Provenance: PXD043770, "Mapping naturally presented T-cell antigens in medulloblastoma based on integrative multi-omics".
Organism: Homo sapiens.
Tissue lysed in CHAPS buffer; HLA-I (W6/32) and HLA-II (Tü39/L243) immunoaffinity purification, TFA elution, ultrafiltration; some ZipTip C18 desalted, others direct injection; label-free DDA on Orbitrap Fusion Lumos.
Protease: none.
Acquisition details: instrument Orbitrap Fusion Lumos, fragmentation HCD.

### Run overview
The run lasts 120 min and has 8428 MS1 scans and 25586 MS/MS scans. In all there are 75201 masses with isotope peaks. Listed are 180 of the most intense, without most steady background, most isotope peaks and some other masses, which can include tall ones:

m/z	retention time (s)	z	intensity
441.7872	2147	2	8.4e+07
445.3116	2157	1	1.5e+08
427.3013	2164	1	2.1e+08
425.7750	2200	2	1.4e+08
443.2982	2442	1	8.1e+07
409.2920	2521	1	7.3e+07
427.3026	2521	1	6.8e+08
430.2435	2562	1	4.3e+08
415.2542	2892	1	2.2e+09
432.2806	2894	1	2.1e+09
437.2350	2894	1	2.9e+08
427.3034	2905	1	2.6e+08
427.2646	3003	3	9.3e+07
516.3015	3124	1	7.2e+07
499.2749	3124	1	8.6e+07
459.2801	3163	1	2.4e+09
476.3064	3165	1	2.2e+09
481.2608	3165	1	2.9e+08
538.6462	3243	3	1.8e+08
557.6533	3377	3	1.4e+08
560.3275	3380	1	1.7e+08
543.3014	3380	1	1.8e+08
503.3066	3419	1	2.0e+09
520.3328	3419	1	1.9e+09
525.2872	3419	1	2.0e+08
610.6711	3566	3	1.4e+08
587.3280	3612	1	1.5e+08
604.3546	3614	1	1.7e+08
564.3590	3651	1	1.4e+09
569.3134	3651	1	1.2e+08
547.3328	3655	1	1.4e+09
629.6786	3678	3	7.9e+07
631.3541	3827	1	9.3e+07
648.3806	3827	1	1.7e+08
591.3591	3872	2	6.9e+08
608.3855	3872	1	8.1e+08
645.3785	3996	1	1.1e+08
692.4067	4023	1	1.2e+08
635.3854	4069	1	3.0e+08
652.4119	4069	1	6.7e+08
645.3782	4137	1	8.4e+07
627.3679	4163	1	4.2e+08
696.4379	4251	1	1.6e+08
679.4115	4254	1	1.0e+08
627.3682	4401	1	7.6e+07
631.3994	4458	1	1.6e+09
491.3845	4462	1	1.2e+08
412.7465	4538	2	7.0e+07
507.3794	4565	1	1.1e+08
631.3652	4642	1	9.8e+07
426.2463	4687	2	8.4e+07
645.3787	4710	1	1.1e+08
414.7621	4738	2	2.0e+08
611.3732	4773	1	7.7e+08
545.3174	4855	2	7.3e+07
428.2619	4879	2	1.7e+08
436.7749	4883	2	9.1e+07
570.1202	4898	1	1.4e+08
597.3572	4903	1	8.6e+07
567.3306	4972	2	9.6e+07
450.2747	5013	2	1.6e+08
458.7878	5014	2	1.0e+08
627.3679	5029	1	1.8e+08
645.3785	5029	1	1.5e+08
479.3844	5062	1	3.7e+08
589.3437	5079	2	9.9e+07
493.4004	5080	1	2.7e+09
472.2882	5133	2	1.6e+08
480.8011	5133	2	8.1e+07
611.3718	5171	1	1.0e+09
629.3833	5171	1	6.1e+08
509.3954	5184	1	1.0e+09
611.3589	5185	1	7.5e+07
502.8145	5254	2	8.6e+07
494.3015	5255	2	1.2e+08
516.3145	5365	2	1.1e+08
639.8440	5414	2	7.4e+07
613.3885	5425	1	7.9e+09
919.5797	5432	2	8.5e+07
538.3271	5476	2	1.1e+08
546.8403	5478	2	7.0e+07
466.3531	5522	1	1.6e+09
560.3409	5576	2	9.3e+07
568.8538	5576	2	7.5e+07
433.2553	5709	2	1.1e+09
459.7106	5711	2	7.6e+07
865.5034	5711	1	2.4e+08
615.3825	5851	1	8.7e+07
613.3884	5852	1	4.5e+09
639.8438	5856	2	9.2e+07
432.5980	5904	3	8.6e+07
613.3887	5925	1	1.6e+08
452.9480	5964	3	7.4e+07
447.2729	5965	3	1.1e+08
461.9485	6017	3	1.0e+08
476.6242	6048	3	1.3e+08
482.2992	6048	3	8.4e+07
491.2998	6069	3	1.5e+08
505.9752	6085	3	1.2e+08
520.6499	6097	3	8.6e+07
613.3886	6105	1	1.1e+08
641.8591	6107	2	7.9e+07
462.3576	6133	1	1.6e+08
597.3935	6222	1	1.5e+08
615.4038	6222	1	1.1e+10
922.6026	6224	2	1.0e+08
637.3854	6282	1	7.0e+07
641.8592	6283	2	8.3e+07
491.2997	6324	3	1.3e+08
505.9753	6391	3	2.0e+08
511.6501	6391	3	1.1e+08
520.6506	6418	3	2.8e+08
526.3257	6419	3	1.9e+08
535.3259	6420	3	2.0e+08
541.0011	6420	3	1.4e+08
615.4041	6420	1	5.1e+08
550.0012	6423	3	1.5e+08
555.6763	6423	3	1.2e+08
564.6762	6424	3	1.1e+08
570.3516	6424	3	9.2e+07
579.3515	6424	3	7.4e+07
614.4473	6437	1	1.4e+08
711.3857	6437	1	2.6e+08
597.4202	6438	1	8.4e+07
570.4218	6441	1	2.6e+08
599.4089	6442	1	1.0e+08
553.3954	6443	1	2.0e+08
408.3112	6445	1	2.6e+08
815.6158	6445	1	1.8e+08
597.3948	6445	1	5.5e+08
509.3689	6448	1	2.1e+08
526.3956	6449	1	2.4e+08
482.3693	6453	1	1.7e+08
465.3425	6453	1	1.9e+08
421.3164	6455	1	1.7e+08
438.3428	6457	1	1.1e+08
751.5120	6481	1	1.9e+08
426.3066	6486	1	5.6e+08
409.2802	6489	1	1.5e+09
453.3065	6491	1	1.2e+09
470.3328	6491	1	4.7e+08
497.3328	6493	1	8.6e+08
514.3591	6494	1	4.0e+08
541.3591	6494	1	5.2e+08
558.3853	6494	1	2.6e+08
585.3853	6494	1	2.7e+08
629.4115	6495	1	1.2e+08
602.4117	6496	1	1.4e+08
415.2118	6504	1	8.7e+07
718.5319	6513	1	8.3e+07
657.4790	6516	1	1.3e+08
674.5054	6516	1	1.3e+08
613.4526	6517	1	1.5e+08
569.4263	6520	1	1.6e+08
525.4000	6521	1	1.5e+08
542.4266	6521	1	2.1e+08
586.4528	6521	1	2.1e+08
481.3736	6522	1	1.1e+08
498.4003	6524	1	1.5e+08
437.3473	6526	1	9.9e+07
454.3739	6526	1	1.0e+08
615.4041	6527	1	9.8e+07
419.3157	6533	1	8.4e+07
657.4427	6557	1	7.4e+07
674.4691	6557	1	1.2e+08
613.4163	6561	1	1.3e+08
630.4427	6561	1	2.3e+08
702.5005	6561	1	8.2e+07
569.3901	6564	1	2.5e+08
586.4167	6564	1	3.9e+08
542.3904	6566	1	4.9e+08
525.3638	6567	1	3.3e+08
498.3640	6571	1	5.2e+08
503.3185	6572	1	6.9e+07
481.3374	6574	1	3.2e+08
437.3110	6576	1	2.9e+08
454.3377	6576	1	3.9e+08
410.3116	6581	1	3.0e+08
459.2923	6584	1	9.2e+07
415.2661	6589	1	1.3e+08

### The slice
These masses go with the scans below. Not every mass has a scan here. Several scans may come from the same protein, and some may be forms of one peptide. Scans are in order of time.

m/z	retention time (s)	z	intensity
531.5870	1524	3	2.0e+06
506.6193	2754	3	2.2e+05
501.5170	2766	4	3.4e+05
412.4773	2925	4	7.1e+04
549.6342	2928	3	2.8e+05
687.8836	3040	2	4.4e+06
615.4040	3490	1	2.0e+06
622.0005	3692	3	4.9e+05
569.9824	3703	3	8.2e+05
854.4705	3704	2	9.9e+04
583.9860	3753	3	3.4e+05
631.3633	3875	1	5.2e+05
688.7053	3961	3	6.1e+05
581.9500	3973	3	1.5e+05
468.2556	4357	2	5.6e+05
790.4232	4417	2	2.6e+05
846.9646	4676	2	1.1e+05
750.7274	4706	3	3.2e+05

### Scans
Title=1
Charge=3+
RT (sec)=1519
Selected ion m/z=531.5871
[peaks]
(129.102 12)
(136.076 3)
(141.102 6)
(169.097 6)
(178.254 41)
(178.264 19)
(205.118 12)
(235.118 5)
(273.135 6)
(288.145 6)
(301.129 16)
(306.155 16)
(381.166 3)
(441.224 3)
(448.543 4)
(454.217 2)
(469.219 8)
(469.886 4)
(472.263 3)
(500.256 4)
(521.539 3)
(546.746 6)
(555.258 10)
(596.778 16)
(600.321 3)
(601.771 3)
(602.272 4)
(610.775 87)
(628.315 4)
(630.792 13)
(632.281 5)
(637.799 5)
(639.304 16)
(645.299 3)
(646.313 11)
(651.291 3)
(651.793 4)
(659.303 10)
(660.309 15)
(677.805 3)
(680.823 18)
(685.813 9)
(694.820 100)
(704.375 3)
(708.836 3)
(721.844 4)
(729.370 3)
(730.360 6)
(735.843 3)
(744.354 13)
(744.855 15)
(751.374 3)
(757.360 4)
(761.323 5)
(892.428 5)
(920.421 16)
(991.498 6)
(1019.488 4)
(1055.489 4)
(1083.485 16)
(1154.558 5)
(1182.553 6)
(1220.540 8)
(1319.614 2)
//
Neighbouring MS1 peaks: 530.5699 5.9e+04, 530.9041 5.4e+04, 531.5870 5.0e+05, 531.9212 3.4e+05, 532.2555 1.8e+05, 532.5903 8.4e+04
Peptide: APHYYEQTRGGQVS (prob. 99%)
Fragment annotation:
immonium Y	136.076
a2+	141.102
b2+	169.097
y2+	205.118
b3-H2O+	288.145
b3+	306.155
b6++	381.166
a4+	441.224
b4+	469.219
b11++	630.792
b5+	632.281
b12-H2O++	685.813
b12++	694.820
y7+	704.375
b13-NH3++	735.843
b13++	744.354
b13++ iso1	744.855
b6+	761.323

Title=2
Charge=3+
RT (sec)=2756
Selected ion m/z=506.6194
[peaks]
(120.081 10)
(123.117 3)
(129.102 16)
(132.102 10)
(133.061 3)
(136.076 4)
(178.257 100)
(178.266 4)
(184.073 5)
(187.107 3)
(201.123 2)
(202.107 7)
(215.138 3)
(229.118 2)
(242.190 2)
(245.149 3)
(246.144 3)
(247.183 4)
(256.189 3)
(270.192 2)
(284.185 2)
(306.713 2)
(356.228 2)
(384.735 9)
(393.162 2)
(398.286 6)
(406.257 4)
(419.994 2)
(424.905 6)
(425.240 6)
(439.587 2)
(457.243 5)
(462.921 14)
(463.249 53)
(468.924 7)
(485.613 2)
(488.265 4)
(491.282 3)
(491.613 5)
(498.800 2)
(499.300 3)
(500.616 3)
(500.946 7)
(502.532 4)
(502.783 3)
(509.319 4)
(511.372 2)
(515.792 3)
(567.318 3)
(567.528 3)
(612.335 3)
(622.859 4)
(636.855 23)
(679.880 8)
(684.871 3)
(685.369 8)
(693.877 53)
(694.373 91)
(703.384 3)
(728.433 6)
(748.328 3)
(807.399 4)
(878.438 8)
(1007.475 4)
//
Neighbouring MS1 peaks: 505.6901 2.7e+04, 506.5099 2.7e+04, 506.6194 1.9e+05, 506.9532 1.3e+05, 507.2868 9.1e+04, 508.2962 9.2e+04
Peptide: RIKLEAERFENL (prob. 99%)
Fragment annotation:
immonium F	120.081
y1+	132.102
y2-NH3+	229.118
y2+	246.144
b4-H2O++	247.183
b4++	256.189
b2+	270.192
b6++	356.228
b3+	398.286
b8++	498.800
b8++ iso1	499.300
precursor-H2O+++	500.616
precursor-NH3+++	500.946
b4+	511.372
b10++	636.855
b11-H2O++	684.871
b11-NH3++	685.369
b11++	693.877
y6+	807.399
y7+	878.438
y8+	1007.475

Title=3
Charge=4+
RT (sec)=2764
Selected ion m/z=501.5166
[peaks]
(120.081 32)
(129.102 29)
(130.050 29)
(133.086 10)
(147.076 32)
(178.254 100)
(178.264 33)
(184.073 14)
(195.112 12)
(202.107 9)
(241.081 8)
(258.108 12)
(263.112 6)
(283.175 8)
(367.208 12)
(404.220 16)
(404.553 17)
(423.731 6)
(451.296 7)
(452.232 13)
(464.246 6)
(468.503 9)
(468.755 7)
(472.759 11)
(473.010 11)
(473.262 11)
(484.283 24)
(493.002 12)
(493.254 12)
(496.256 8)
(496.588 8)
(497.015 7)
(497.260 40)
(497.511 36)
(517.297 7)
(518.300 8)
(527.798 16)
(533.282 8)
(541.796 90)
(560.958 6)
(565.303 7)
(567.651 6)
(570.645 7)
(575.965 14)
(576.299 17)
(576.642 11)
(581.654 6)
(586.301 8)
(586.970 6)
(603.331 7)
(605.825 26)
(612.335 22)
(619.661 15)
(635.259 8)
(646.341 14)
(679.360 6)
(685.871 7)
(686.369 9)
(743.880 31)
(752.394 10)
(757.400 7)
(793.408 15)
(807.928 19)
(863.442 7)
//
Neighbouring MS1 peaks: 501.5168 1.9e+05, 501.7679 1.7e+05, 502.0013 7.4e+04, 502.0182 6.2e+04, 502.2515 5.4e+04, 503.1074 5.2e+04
Peptide: DTRGIFRVHQFEKIEQ (prob. 99%)
Fragment annotation:
immonium F	120.081
y1-NH3+	130.050
y1+	147.076
y2-H2O+	258.108
b10+++	404.220
b10+++ iso1	404.553
b7++	423.731
y7-H2O++	452.232
y15++++	472.759
y15++++ iso1	473.010
b8++	473.262
b12+++	496.256
b12+++ iso1	496.588
precursor-H2O++++	497.015
precursor-NH3++++	497.260
precursor-NH3++++ iso1	497.511
y4+	517.297
internal FEKI	518.300
b9-NH3++	533.282
b9++	541.796
b10++	605.825
b15+++	619.661
y5+	646.341
b11++	679.360
b12++	743.880
y6+	793.408
b13++	807.928

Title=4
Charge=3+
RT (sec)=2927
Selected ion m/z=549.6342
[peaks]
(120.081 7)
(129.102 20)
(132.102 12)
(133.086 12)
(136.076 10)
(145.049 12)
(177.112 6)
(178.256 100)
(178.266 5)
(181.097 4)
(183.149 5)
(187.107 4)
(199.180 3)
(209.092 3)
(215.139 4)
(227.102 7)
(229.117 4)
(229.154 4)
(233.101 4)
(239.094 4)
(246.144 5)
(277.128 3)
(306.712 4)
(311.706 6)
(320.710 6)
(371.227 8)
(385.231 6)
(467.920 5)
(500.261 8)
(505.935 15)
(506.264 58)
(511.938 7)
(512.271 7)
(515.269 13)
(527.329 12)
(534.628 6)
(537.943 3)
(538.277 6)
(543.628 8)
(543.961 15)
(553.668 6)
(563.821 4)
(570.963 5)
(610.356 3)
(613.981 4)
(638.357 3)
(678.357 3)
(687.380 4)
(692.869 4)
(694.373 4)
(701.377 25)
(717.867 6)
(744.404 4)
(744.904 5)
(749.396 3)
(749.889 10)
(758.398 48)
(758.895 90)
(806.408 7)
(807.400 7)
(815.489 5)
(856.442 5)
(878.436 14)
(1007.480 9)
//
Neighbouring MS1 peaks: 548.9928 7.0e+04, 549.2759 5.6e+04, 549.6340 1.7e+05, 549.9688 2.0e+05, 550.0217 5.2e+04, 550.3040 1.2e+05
Relative to scan 2, the neutral mass is about 129.04 Da heavier. The peaks in common include scan 2's y1+, y2+, y6+, y7+ and y8+. Moved by the same mass, divided by the ion's charge: that scan's b3+ to 527.329 (b4+ here), b4++ to 320.710 (b5++ here), b10++ to 701.377 (b11++ here), b11++ to 758.398 (b12++ here).
Peptide: ERIKLEAERFENL (prob. 99%)
Fragment annotation:
immonium F	120.081
y1+	132.102
y2-NH3+	229.117
y2+	246.144
b5-H2O++	311.706
b5++	320.710
internal KLE	371.227
b6++	385.231
b4+	527.329
precursor-H2O+++	543.628
precursor-NH3+++	543.961
y5+	678.357
b11-NH3++	692.869
b11++	701.377
b12-H2O++	749.396
b12-NH3++	749.889
b12++	758.398
y6+	807.400
y7+	878.436
y8+	1007.480

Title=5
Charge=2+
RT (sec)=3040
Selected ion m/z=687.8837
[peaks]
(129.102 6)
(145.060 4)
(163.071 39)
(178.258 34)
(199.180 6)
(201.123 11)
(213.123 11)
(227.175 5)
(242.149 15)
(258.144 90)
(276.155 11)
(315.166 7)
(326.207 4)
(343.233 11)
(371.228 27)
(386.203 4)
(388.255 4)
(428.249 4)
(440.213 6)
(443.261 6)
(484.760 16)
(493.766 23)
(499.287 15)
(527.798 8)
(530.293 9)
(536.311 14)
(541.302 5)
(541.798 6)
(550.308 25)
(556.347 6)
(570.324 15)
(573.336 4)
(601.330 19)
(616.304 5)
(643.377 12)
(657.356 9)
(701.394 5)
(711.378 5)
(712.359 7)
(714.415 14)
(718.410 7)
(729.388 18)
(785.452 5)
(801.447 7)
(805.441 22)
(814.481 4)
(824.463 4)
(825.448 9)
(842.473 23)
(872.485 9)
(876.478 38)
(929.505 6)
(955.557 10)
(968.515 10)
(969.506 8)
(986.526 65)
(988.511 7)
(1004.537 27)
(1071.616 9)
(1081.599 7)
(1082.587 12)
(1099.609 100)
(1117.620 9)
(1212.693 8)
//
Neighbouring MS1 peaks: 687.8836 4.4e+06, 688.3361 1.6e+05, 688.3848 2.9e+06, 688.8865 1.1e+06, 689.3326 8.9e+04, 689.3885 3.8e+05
Peptide: SGLLQASKSNLISG (prob. 99%)
Fragment annotation:
b2+	145.060
y2+	163.071
internal LL-CO	199.180
internal IS	201.123
internal LL	227.175
internal LQ	242.149
b3+	258.144
y3+	276.155
internal SNL	315.166
a4+	343.233
b4+	371.228
internal SNLI	428.249
internal KSNL	443.261
b10-H2O++	484.760
b10++	493.766
b5+	499.287
b11-H2O++	541.302
b11-NH3++	541.798
b11++	550.308
b6+	570.324
b7+	657.356
y7+	718.410
b8+	785.452
y8+	805.441
b9+	872.485
y9+	876.478
b10-H2O+	968.515
b10-NH3+	969.506
b10+	986.526
y10+	1004.537
a11+	1071.616
b11-H2O+	1081.599
b11-NH3+	1082.587
b11+	1099.609
y11+	1117.620
b12+	1212.693

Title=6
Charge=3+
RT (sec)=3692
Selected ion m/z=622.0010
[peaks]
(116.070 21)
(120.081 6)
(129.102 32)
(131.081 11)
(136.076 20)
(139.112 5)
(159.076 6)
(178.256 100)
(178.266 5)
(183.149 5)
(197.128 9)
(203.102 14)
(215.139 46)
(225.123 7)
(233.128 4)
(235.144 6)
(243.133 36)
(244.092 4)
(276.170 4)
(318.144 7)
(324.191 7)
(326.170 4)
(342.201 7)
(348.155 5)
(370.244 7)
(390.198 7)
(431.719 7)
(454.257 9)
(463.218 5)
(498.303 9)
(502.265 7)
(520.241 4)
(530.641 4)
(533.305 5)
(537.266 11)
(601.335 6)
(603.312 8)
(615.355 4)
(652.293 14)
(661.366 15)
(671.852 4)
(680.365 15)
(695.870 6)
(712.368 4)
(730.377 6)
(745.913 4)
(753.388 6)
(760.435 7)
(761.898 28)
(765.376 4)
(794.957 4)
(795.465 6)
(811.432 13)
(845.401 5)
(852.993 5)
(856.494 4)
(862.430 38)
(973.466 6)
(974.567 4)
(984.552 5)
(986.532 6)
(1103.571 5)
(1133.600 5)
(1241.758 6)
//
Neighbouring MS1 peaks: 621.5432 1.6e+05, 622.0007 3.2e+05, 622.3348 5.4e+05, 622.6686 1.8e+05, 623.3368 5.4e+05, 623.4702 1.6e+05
Peptide: ELVYGAKLQPLDFKEN (prob. 99%)
Fragment annotation:
immonium F	120.081
immonium Y	136.076
a2+	215.139
b2-H2O+	225.123
b2+	243.133
y2-H2O+	244.092
internal FK	276.170
b3-H2O+	324.191
internal PLD	326.170
b3+	342.201
internal KLQ	370.244
y3+	390.198
y7++	431.719
y4-NH3+	520.241
y4+	537.266
internal PLDFK	601.335
y5+	652.293
y12-NH3++	671.852
y12++	680.365
internal PLDFKE	730.377
y13-NH3++	753.388
y13++	761.898
y6+	765.376
y14++	811.432
y7-NH3+	845.401
b8-H2O+	856.494
y7+	862.430
y8-NH3+	973.466
b9-H2O+	984.552
y9+	1103.571

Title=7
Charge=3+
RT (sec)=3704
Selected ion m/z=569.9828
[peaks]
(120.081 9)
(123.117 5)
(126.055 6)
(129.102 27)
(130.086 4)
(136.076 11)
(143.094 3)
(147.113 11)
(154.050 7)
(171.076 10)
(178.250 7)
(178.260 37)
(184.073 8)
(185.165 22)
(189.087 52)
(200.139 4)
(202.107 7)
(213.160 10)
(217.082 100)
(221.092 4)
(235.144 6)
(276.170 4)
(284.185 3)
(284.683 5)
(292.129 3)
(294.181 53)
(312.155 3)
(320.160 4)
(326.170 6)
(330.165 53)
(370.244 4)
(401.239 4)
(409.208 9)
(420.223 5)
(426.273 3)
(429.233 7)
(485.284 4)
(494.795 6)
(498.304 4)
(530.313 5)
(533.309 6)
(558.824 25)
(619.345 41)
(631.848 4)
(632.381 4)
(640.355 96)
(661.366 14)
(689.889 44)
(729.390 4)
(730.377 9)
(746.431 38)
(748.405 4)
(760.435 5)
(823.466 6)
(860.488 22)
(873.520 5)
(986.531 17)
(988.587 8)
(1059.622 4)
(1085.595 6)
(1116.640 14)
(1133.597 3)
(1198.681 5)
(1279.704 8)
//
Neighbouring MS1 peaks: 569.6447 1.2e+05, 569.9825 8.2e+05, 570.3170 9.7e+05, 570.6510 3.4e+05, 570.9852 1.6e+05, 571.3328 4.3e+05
Peptide: SELVYGAKLQPLDFK (prob. 99%)
Fragment annotation:
immonium F	120.081
y1-H2O+	129.102
y1-NH3+	130.086
immonium Y	136.076
y1+	147.113
internal LV-CO	185.165
a2+	189.087
internal AK	200.139
internal LV	213.160
b2+	217.082
internal YG	221.092
y2-H2O+	276.170
internal YGA	292.129
y2+	294.181
b3-H2O+	312.155
internal VYG	320.160
internal PLD	326.170
b3+	330.165
internal KLQ	370.244
a4+	401.239
y3+	409.208
internal YGAK	420.223
b4+	429.233
y8++	494.795
y9++	530.313
y10++	558.824
y5+	619.345
y11-NH3++	631.848
y11++	640.355
y12++	689.889
y6-H2O+	729.390
y6-NH3+	730.377
y13++	746.431
y7+	860.488
y8+	988.587
y9+	1059.622
y10+	1116.640
y11+	1279.704

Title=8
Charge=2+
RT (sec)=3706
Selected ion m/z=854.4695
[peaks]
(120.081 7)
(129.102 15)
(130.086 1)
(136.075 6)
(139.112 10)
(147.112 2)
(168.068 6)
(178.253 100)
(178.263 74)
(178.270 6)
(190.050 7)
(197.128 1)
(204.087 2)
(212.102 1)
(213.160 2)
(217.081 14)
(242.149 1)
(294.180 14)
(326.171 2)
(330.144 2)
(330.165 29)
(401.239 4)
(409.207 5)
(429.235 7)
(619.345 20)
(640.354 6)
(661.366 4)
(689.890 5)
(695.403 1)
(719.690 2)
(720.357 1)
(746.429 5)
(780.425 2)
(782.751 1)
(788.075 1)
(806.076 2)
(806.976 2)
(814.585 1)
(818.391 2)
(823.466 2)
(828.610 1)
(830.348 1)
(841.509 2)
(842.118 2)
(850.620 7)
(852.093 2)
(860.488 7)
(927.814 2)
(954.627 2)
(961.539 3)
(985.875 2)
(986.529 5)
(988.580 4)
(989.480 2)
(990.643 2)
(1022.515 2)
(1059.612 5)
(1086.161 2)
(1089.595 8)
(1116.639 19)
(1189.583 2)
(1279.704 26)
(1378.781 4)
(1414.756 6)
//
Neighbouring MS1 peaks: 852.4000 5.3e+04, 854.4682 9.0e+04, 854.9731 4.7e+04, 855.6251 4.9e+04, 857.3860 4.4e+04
The same neutral mass as scan 7, in a different charge state and at about the same time. Recurring here: scan 7's y7+, y8+, y9+, y10+, y11+, y11++, y12++ and y13++.
Peptide: SELVYGAKLQPLDFK (prob. 99%)
Fragment annotation:
immonium F	120.081
y1-H2O+	129.102
y1-NH3+	130.086
immonium Y	136.075
y1+	147.112
internal LV	213.160
b2+	217.081
internal LQ	242.149
y2+	294.180
internal PLD	326.171
b3+	330.165
a4+	401.239
y3+	409.207
b4+	429.235
y5+	619.345
y11++	640.354
y12++	689.890
b7+	720.357
y13++	746.429
y7+	860.488
b9+	961.539
y8+	988.580
y9+	1059.612
b10+	1089.595
y10+	1116.639
y11+	1279.704
y12+	1378.781
b13+	1414.756

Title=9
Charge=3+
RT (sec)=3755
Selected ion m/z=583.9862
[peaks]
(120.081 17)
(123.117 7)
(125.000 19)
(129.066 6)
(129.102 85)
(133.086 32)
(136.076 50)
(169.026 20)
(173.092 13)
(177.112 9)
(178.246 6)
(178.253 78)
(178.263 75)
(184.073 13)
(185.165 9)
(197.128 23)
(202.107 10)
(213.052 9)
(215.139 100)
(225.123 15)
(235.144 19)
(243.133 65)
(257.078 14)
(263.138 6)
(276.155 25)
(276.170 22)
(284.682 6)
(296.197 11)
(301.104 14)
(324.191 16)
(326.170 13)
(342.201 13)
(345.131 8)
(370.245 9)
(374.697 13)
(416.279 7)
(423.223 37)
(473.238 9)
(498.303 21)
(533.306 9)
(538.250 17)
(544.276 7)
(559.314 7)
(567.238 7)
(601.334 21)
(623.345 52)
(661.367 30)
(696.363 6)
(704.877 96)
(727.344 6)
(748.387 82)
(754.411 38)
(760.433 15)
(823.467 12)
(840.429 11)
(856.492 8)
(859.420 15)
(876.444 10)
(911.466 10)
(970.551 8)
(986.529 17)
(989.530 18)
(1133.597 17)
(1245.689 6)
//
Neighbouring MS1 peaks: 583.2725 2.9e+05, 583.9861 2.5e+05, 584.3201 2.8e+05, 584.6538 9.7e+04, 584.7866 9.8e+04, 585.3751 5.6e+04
Relative to scan 6, this peptide measures about 114.04 Da lighter. Recurring here: that scan's b2+ and b3+. Moved by the same mass, divided by the ion's charge: that scan's y3+ to 276.155 (y2+ here), y4+ to 423.223 (y3+ here), y5+ to 538.250 (y4+ here), y7+ to 748.387 (y6+ here), y7++ to 374.697 (y6++ here).
Peptide: ELVYGAKLQPLDFKE (prob. 99%)
Fragment annotation:
immonium F	120.081
internal GA	129.066
immonium Y	136.076
a2+	215.139
b2-H2O+	225.123
internal VY-CO	235.144
b2+	243.133
internal VY	263.138
y2+	276.155
internal FK	276.170
b3-H2O+	324.191
y5++	326.170
b3+	342.201
internal KLQ	370.245
y6++	374.697
y3+	423.223
internal PLDF	473.238
y4+	538.250
b5-H2O+	544.276
y9++	559.314
internal PLDFK	601.334
y11++	623.345
y12-NH3++	696.363
y12++	704.877
y6+	748.387
y13++	754.411
b8-H2O+	856.492
y7-NH3+	859.420
y7+	876.444
y8+	989.530
y11+	1245.689

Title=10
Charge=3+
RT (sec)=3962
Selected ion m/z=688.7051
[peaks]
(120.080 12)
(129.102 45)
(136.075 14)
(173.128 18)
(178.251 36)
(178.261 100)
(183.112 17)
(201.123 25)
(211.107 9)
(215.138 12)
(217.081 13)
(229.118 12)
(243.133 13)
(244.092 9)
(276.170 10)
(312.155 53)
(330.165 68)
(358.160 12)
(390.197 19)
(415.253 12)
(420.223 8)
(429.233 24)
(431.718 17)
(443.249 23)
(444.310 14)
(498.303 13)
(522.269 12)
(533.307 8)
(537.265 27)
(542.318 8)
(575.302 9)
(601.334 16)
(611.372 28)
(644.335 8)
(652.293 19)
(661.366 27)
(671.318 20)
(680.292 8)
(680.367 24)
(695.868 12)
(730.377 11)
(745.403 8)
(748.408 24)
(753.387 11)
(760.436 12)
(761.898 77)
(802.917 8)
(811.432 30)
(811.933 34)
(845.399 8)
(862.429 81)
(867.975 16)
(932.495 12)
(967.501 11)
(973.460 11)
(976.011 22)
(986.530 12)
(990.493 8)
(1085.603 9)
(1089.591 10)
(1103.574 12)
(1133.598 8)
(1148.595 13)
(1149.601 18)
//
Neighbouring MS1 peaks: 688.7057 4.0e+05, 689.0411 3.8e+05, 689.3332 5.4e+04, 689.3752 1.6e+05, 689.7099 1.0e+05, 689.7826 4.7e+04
Compared with scan 6, this peptide measures about 200.11 Da heavier. Shared peaks include that scan's y4+, y5+, y7+, y7++, y9+, y12++, y13++ and y14++. Moved by the same mass: that scan's b2+ to 443.249 (b4+ here), b3+ to 542.318 (b5+ here).
Peptide: ISELVYGAKLQPLDFKEN (prob. 99%)
Fragment annotation:
immonium F	120.080
immonium Y	136.075
a2+	173.128
b2-H2O+	183.112
b2+	201.123
internal EL-CO	215.138
internal SE	217.081
internal LD	229.118
internal EL	243.133
y2-H2O+	244.092
internal FK	276.170
b3-H2O+	312.155
b3+	330.165
y3+	390.197
a4+	415.253
internal YGAK	420.223
internal SELV	429.233
y7++	431.718
b4+	443.249
y4+	537.265
b5+	542.318
internal PLDFK	601.334
y5+	652.293
y12++	680.367
internal PLDFKE	730.377
y13-NH3++	753.387
y13++	761.898
y14-NH3++	802.917
y14++	811.432
y14++ iso1	811.933
y7-NH3+	845.399
y7+	862.429
y15++	867.975
y16++	932.495
y17-NH3++	967.501
y8-NH3+	973.460
y17++	976.011
y8+	990.493
y9+	1103.574

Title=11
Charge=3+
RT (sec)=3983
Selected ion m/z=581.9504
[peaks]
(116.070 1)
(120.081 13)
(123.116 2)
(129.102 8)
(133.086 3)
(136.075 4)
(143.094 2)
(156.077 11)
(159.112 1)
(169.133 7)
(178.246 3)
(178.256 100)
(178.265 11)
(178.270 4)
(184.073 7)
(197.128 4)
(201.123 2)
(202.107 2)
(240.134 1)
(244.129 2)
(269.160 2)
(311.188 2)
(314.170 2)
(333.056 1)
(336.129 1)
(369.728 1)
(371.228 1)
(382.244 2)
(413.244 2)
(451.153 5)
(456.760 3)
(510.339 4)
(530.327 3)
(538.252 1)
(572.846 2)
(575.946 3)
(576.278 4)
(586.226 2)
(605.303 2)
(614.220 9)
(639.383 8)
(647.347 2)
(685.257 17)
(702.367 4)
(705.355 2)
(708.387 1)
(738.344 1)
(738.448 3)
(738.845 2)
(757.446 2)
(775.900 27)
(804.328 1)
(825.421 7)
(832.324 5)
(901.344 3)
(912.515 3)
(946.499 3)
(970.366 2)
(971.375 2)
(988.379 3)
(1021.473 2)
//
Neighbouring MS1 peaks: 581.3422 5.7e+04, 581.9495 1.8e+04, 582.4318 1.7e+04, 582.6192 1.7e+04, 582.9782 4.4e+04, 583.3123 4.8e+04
Peptide: [Gln->pyro-Glu]-QSHDYAFSSVEKLLH (prob. 99%)
Fragment annotation:
immonium F	120.081
immonium Y	136.075
y1+	156.077
y2+	269.160
y5-H2O++	311.188
b3+	336.129
y6++	369.728
internal EKL	371.228
y3+	382.244
y7++	413.244
b4+	451.153
y8++	456.760
y4+	510.339
precursor-H2O+++	575.946
precursor-NH3+++	576.278
a5+	586.226
b5+	614.220
y5+	639.383
y11++	647.347
b6+	685.257
b13++	738.344
y6+	738.448
a7+	804.328
b7+	832.324
b8-H2O+	901.344
y8+	912.515
b9-H2O+	988.379

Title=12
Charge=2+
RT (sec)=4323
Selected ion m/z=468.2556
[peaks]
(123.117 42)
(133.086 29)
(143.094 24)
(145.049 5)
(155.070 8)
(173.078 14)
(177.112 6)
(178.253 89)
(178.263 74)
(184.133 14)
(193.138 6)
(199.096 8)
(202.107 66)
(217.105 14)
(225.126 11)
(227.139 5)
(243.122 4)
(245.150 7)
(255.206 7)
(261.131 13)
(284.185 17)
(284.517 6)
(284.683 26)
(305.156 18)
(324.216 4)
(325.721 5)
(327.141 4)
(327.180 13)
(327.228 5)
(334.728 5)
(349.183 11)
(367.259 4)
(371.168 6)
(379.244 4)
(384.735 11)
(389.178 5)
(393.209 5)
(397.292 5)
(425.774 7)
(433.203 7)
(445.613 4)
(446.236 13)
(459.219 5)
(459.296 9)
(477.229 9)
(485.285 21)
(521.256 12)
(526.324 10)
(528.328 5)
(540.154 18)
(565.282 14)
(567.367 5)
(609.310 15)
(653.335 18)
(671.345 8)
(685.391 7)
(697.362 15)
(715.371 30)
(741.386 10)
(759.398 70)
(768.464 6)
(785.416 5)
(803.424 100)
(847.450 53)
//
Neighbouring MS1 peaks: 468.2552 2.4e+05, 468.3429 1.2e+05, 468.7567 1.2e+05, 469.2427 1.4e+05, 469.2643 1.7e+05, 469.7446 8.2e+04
Peptide: unassigned

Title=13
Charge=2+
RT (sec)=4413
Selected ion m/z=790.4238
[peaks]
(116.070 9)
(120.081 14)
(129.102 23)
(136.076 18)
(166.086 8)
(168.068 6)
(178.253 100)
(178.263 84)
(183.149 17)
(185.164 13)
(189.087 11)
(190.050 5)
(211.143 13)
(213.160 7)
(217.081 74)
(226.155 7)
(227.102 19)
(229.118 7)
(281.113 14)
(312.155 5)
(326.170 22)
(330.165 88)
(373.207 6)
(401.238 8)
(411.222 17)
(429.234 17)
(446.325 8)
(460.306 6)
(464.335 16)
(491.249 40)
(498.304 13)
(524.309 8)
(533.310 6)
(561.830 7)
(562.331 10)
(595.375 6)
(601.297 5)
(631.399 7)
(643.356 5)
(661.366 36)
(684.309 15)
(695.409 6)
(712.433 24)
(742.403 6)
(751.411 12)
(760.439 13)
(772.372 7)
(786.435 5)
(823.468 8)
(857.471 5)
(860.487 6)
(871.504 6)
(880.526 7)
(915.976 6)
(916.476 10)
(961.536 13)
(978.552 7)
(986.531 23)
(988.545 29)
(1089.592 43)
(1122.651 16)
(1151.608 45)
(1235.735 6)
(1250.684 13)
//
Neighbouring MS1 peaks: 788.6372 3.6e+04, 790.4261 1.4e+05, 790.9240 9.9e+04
Against scan 8, this peptide measures about 128.09 Da lighter. The peaks in common include that scan's b2+, b3+, b4+, b9+ and b10+. Shifted by that mass: scan 8's y2+ to 166.086 (y1+ here), y3+ to 281.113 (y2+ here), y5+ to 491.249 (y4+ here), y8+ to 860.487 (y7+ here), y10+ to 988.545 (y9+ here).
Peptide: SELVYGAKLQPLDF (prob. 99%)
Fragment annotation:
immonium F	120.081
immonium Y	136.076
y1+	166.086
internal PL-CO	183.149
internal LV-CO	185.164
a2+	189.087
internal PL	211.143
internal LV	213.160
b2+	217.081
internal LD	229.118
y2+	281.113
b3-H2O+	312.155
internal PLD	326.170
b3+	330.165
a4+	401.238
b4-H2O+	411.222
b4+	429.234
y4+	491.249
y5-H2O+	601.297
y7+	860.487
b9+	961.536
y9+	988.545
b10+	1089.592
y10+	1151.608
y11+	1250.684

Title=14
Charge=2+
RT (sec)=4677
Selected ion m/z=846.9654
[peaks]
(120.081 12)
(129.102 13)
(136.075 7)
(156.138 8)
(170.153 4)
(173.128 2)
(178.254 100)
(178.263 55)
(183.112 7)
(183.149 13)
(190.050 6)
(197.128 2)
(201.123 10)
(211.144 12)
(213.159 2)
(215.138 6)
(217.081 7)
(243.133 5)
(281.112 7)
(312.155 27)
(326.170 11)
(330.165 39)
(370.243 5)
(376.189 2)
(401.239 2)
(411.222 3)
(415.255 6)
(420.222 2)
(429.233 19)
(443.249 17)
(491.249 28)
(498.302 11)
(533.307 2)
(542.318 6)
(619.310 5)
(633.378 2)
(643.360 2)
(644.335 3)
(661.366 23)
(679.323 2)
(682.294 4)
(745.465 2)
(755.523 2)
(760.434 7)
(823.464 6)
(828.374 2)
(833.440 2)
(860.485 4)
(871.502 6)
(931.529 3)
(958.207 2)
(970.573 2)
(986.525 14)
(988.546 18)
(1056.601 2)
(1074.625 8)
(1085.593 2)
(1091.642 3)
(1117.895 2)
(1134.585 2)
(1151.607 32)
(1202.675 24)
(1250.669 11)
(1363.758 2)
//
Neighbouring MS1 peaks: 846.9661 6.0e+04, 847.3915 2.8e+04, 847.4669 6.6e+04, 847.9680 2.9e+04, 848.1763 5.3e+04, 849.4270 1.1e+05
Against scan 13, this peptide measures about 113.08 Da heavier. The peaks in common include that scan's y2+, y4+, y7+, y9+, y10+ and y11+. Shifted by that mass: scan 13's b2+ to 330.165 (b3+ here), b3+ to 443.249 (b4+ here), b4+ to 542.318 (b5+ here), b9+ to 1074.625 (b10+ here), b10+ to 1202.675 (b11+ here).
Peptide: ISELVYGAKLQPLDF (prob. 99%)
Fragment annotation:
immonium F	120.081
immonium Y	136.075
a2+	173.128
b2-H2O+	183.112
internal PL-CO	183.149
b2+	201.123
internal PL	211.144
internal LV	213.159
internal EL-CO	215.138
internal SE	217.081
internal EL	243.133
y2+	281.112
b3-H2O+	312.155
internal PLD	326.170
b3+	330.165
internal KLQ	370.243
y3-H2O+	376.189
a4+	415.255
internal YGAK	420.222
internal SELV	429.233
b4+	443.249
y4+	491.249
b5+	542.318
y5+	619.310
b8+	833.440
y7+	860.485
y8+	931.529
y9+	988.546
b10-H2O+	1056.601
b10+	1074.625
y10-NH3+	1134.585
y10+	1151.607
b11+	1202.675
y11+	1250.669
y12+	1363.758

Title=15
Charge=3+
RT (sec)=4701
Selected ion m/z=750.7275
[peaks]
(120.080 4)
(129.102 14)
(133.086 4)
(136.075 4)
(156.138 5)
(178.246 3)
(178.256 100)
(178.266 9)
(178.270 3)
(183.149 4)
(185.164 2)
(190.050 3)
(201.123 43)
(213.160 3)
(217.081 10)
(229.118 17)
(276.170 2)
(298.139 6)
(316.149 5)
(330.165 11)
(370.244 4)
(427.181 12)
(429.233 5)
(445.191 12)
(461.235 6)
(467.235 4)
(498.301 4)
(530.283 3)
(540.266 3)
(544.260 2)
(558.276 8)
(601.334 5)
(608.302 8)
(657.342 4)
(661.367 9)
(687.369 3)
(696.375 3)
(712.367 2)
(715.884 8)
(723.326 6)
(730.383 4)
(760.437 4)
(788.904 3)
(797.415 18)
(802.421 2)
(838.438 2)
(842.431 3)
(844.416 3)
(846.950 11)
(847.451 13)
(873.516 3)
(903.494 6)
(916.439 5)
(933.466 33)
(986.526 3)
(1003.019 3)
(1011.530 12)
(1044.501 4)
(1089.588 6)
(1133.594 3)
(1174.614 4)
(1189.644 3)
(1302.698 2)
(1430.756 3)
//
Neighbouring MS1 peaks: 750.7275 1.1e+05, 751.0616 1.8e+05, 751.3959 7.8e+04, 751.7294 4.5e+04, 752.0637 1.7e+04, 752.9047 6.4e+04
Peptide: DISELVYGAKLQPLDFKENA (prob. 99%)
Fragment annotation:
immonium F	120.080
immonium Y	136.075
internal LV-CO	185.164
a2+	201.123
internal LV	213.160
internal SE	217.081
b2+	229.118
internal FK	276.170
b3-H2O+	298.139
b3+	316.149
internal ISE	330.165
internal KLQ	370.244
b4-H2O+	427.181
internal SELV	429.233
b4+	445.191
y4+	461.235
y8++	467.235
a5+	530.283
b5-H2O+	540.266
b5+	558.276
internal PLDFK	601.334
y5+	608.302
b6+	657.342
y12++	687.369
y13++	715.884
y6+	723.326
y14-NH3++	788.904
y14++	797.415
y15-NH3++	838.438
y15++	846.950
y15++ iso1	847.451
y16++	903.494
y8-NH3+	916.439
y8+	933.466
y18-NH3++	1003.019
y18++	1011.530
y9-NH3+	1044.501
y10+	1174.614
b11+	1189.644
y11+	1302.698
y13+	1430.756

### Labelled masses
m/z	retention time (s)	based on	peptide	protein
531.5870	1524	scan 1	APHYYEQTRGGQVS	ITGAX (or a close relative)
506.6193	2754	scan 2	RIKLEAERFENL	SARS1
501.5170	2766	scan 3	DTRGIFRVHQFEKIEQ	SARS1
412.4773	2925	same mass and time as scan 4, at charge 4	ERIKLEAERFENL	SARS1
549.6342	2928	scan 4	ERIKLEAERFENL	SARS1
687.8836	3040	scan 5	SGLLQASKSNLISG	PCYOX1
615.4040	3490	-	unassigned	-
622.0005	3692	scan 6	ELVYGAKLQPLDFKEN	SERPINC1
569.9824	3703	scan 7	SELVYGAKLQPLDFK	SERPINC1
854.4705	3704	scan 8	SELVYGAKLQPLDFK	SERPINC1
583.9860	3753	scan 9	ELVYGAKLQPLDFKE	SERPINC1
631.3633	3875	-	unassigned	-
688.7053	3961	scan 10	ISELVYGAKLQPLDFKEN	SERPINC1
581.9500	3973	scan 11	[Gln->pyro-Glu]-QSHDYAFSSVEKLLH	PCYOX1
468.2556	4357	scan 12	unassigned	-
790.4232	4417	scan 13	SELVYGAKLQPLDF	SERPINC1
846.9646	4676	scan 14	ISELVYGAKLQPLDF	SERPINC1
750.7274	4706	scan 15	DISELVYGAKLQPLDFKENA	SERPINC1

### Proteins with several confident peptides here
- Scans 2, 3 and 4: 3 peptides of Serine--tRNA ligase, cytoplasmic (SARS1, P49591). These scans cover residues 120-132 and 311-326 of its 514 residues.
- Scans 5 and 11: 2 peptides of Prenylcysteine oxidase 1 (PCYOX1, Q9UHG3). These scans cover residues 170-184 and 259-272 of its 505 residues.
- Scans 6, 7, 8, 9, 10, 13, 14 and 15: 7 peptides of Antithrombin-III (SERPINC1, P01008). These scans cover residues 192-211 of its 464 residues.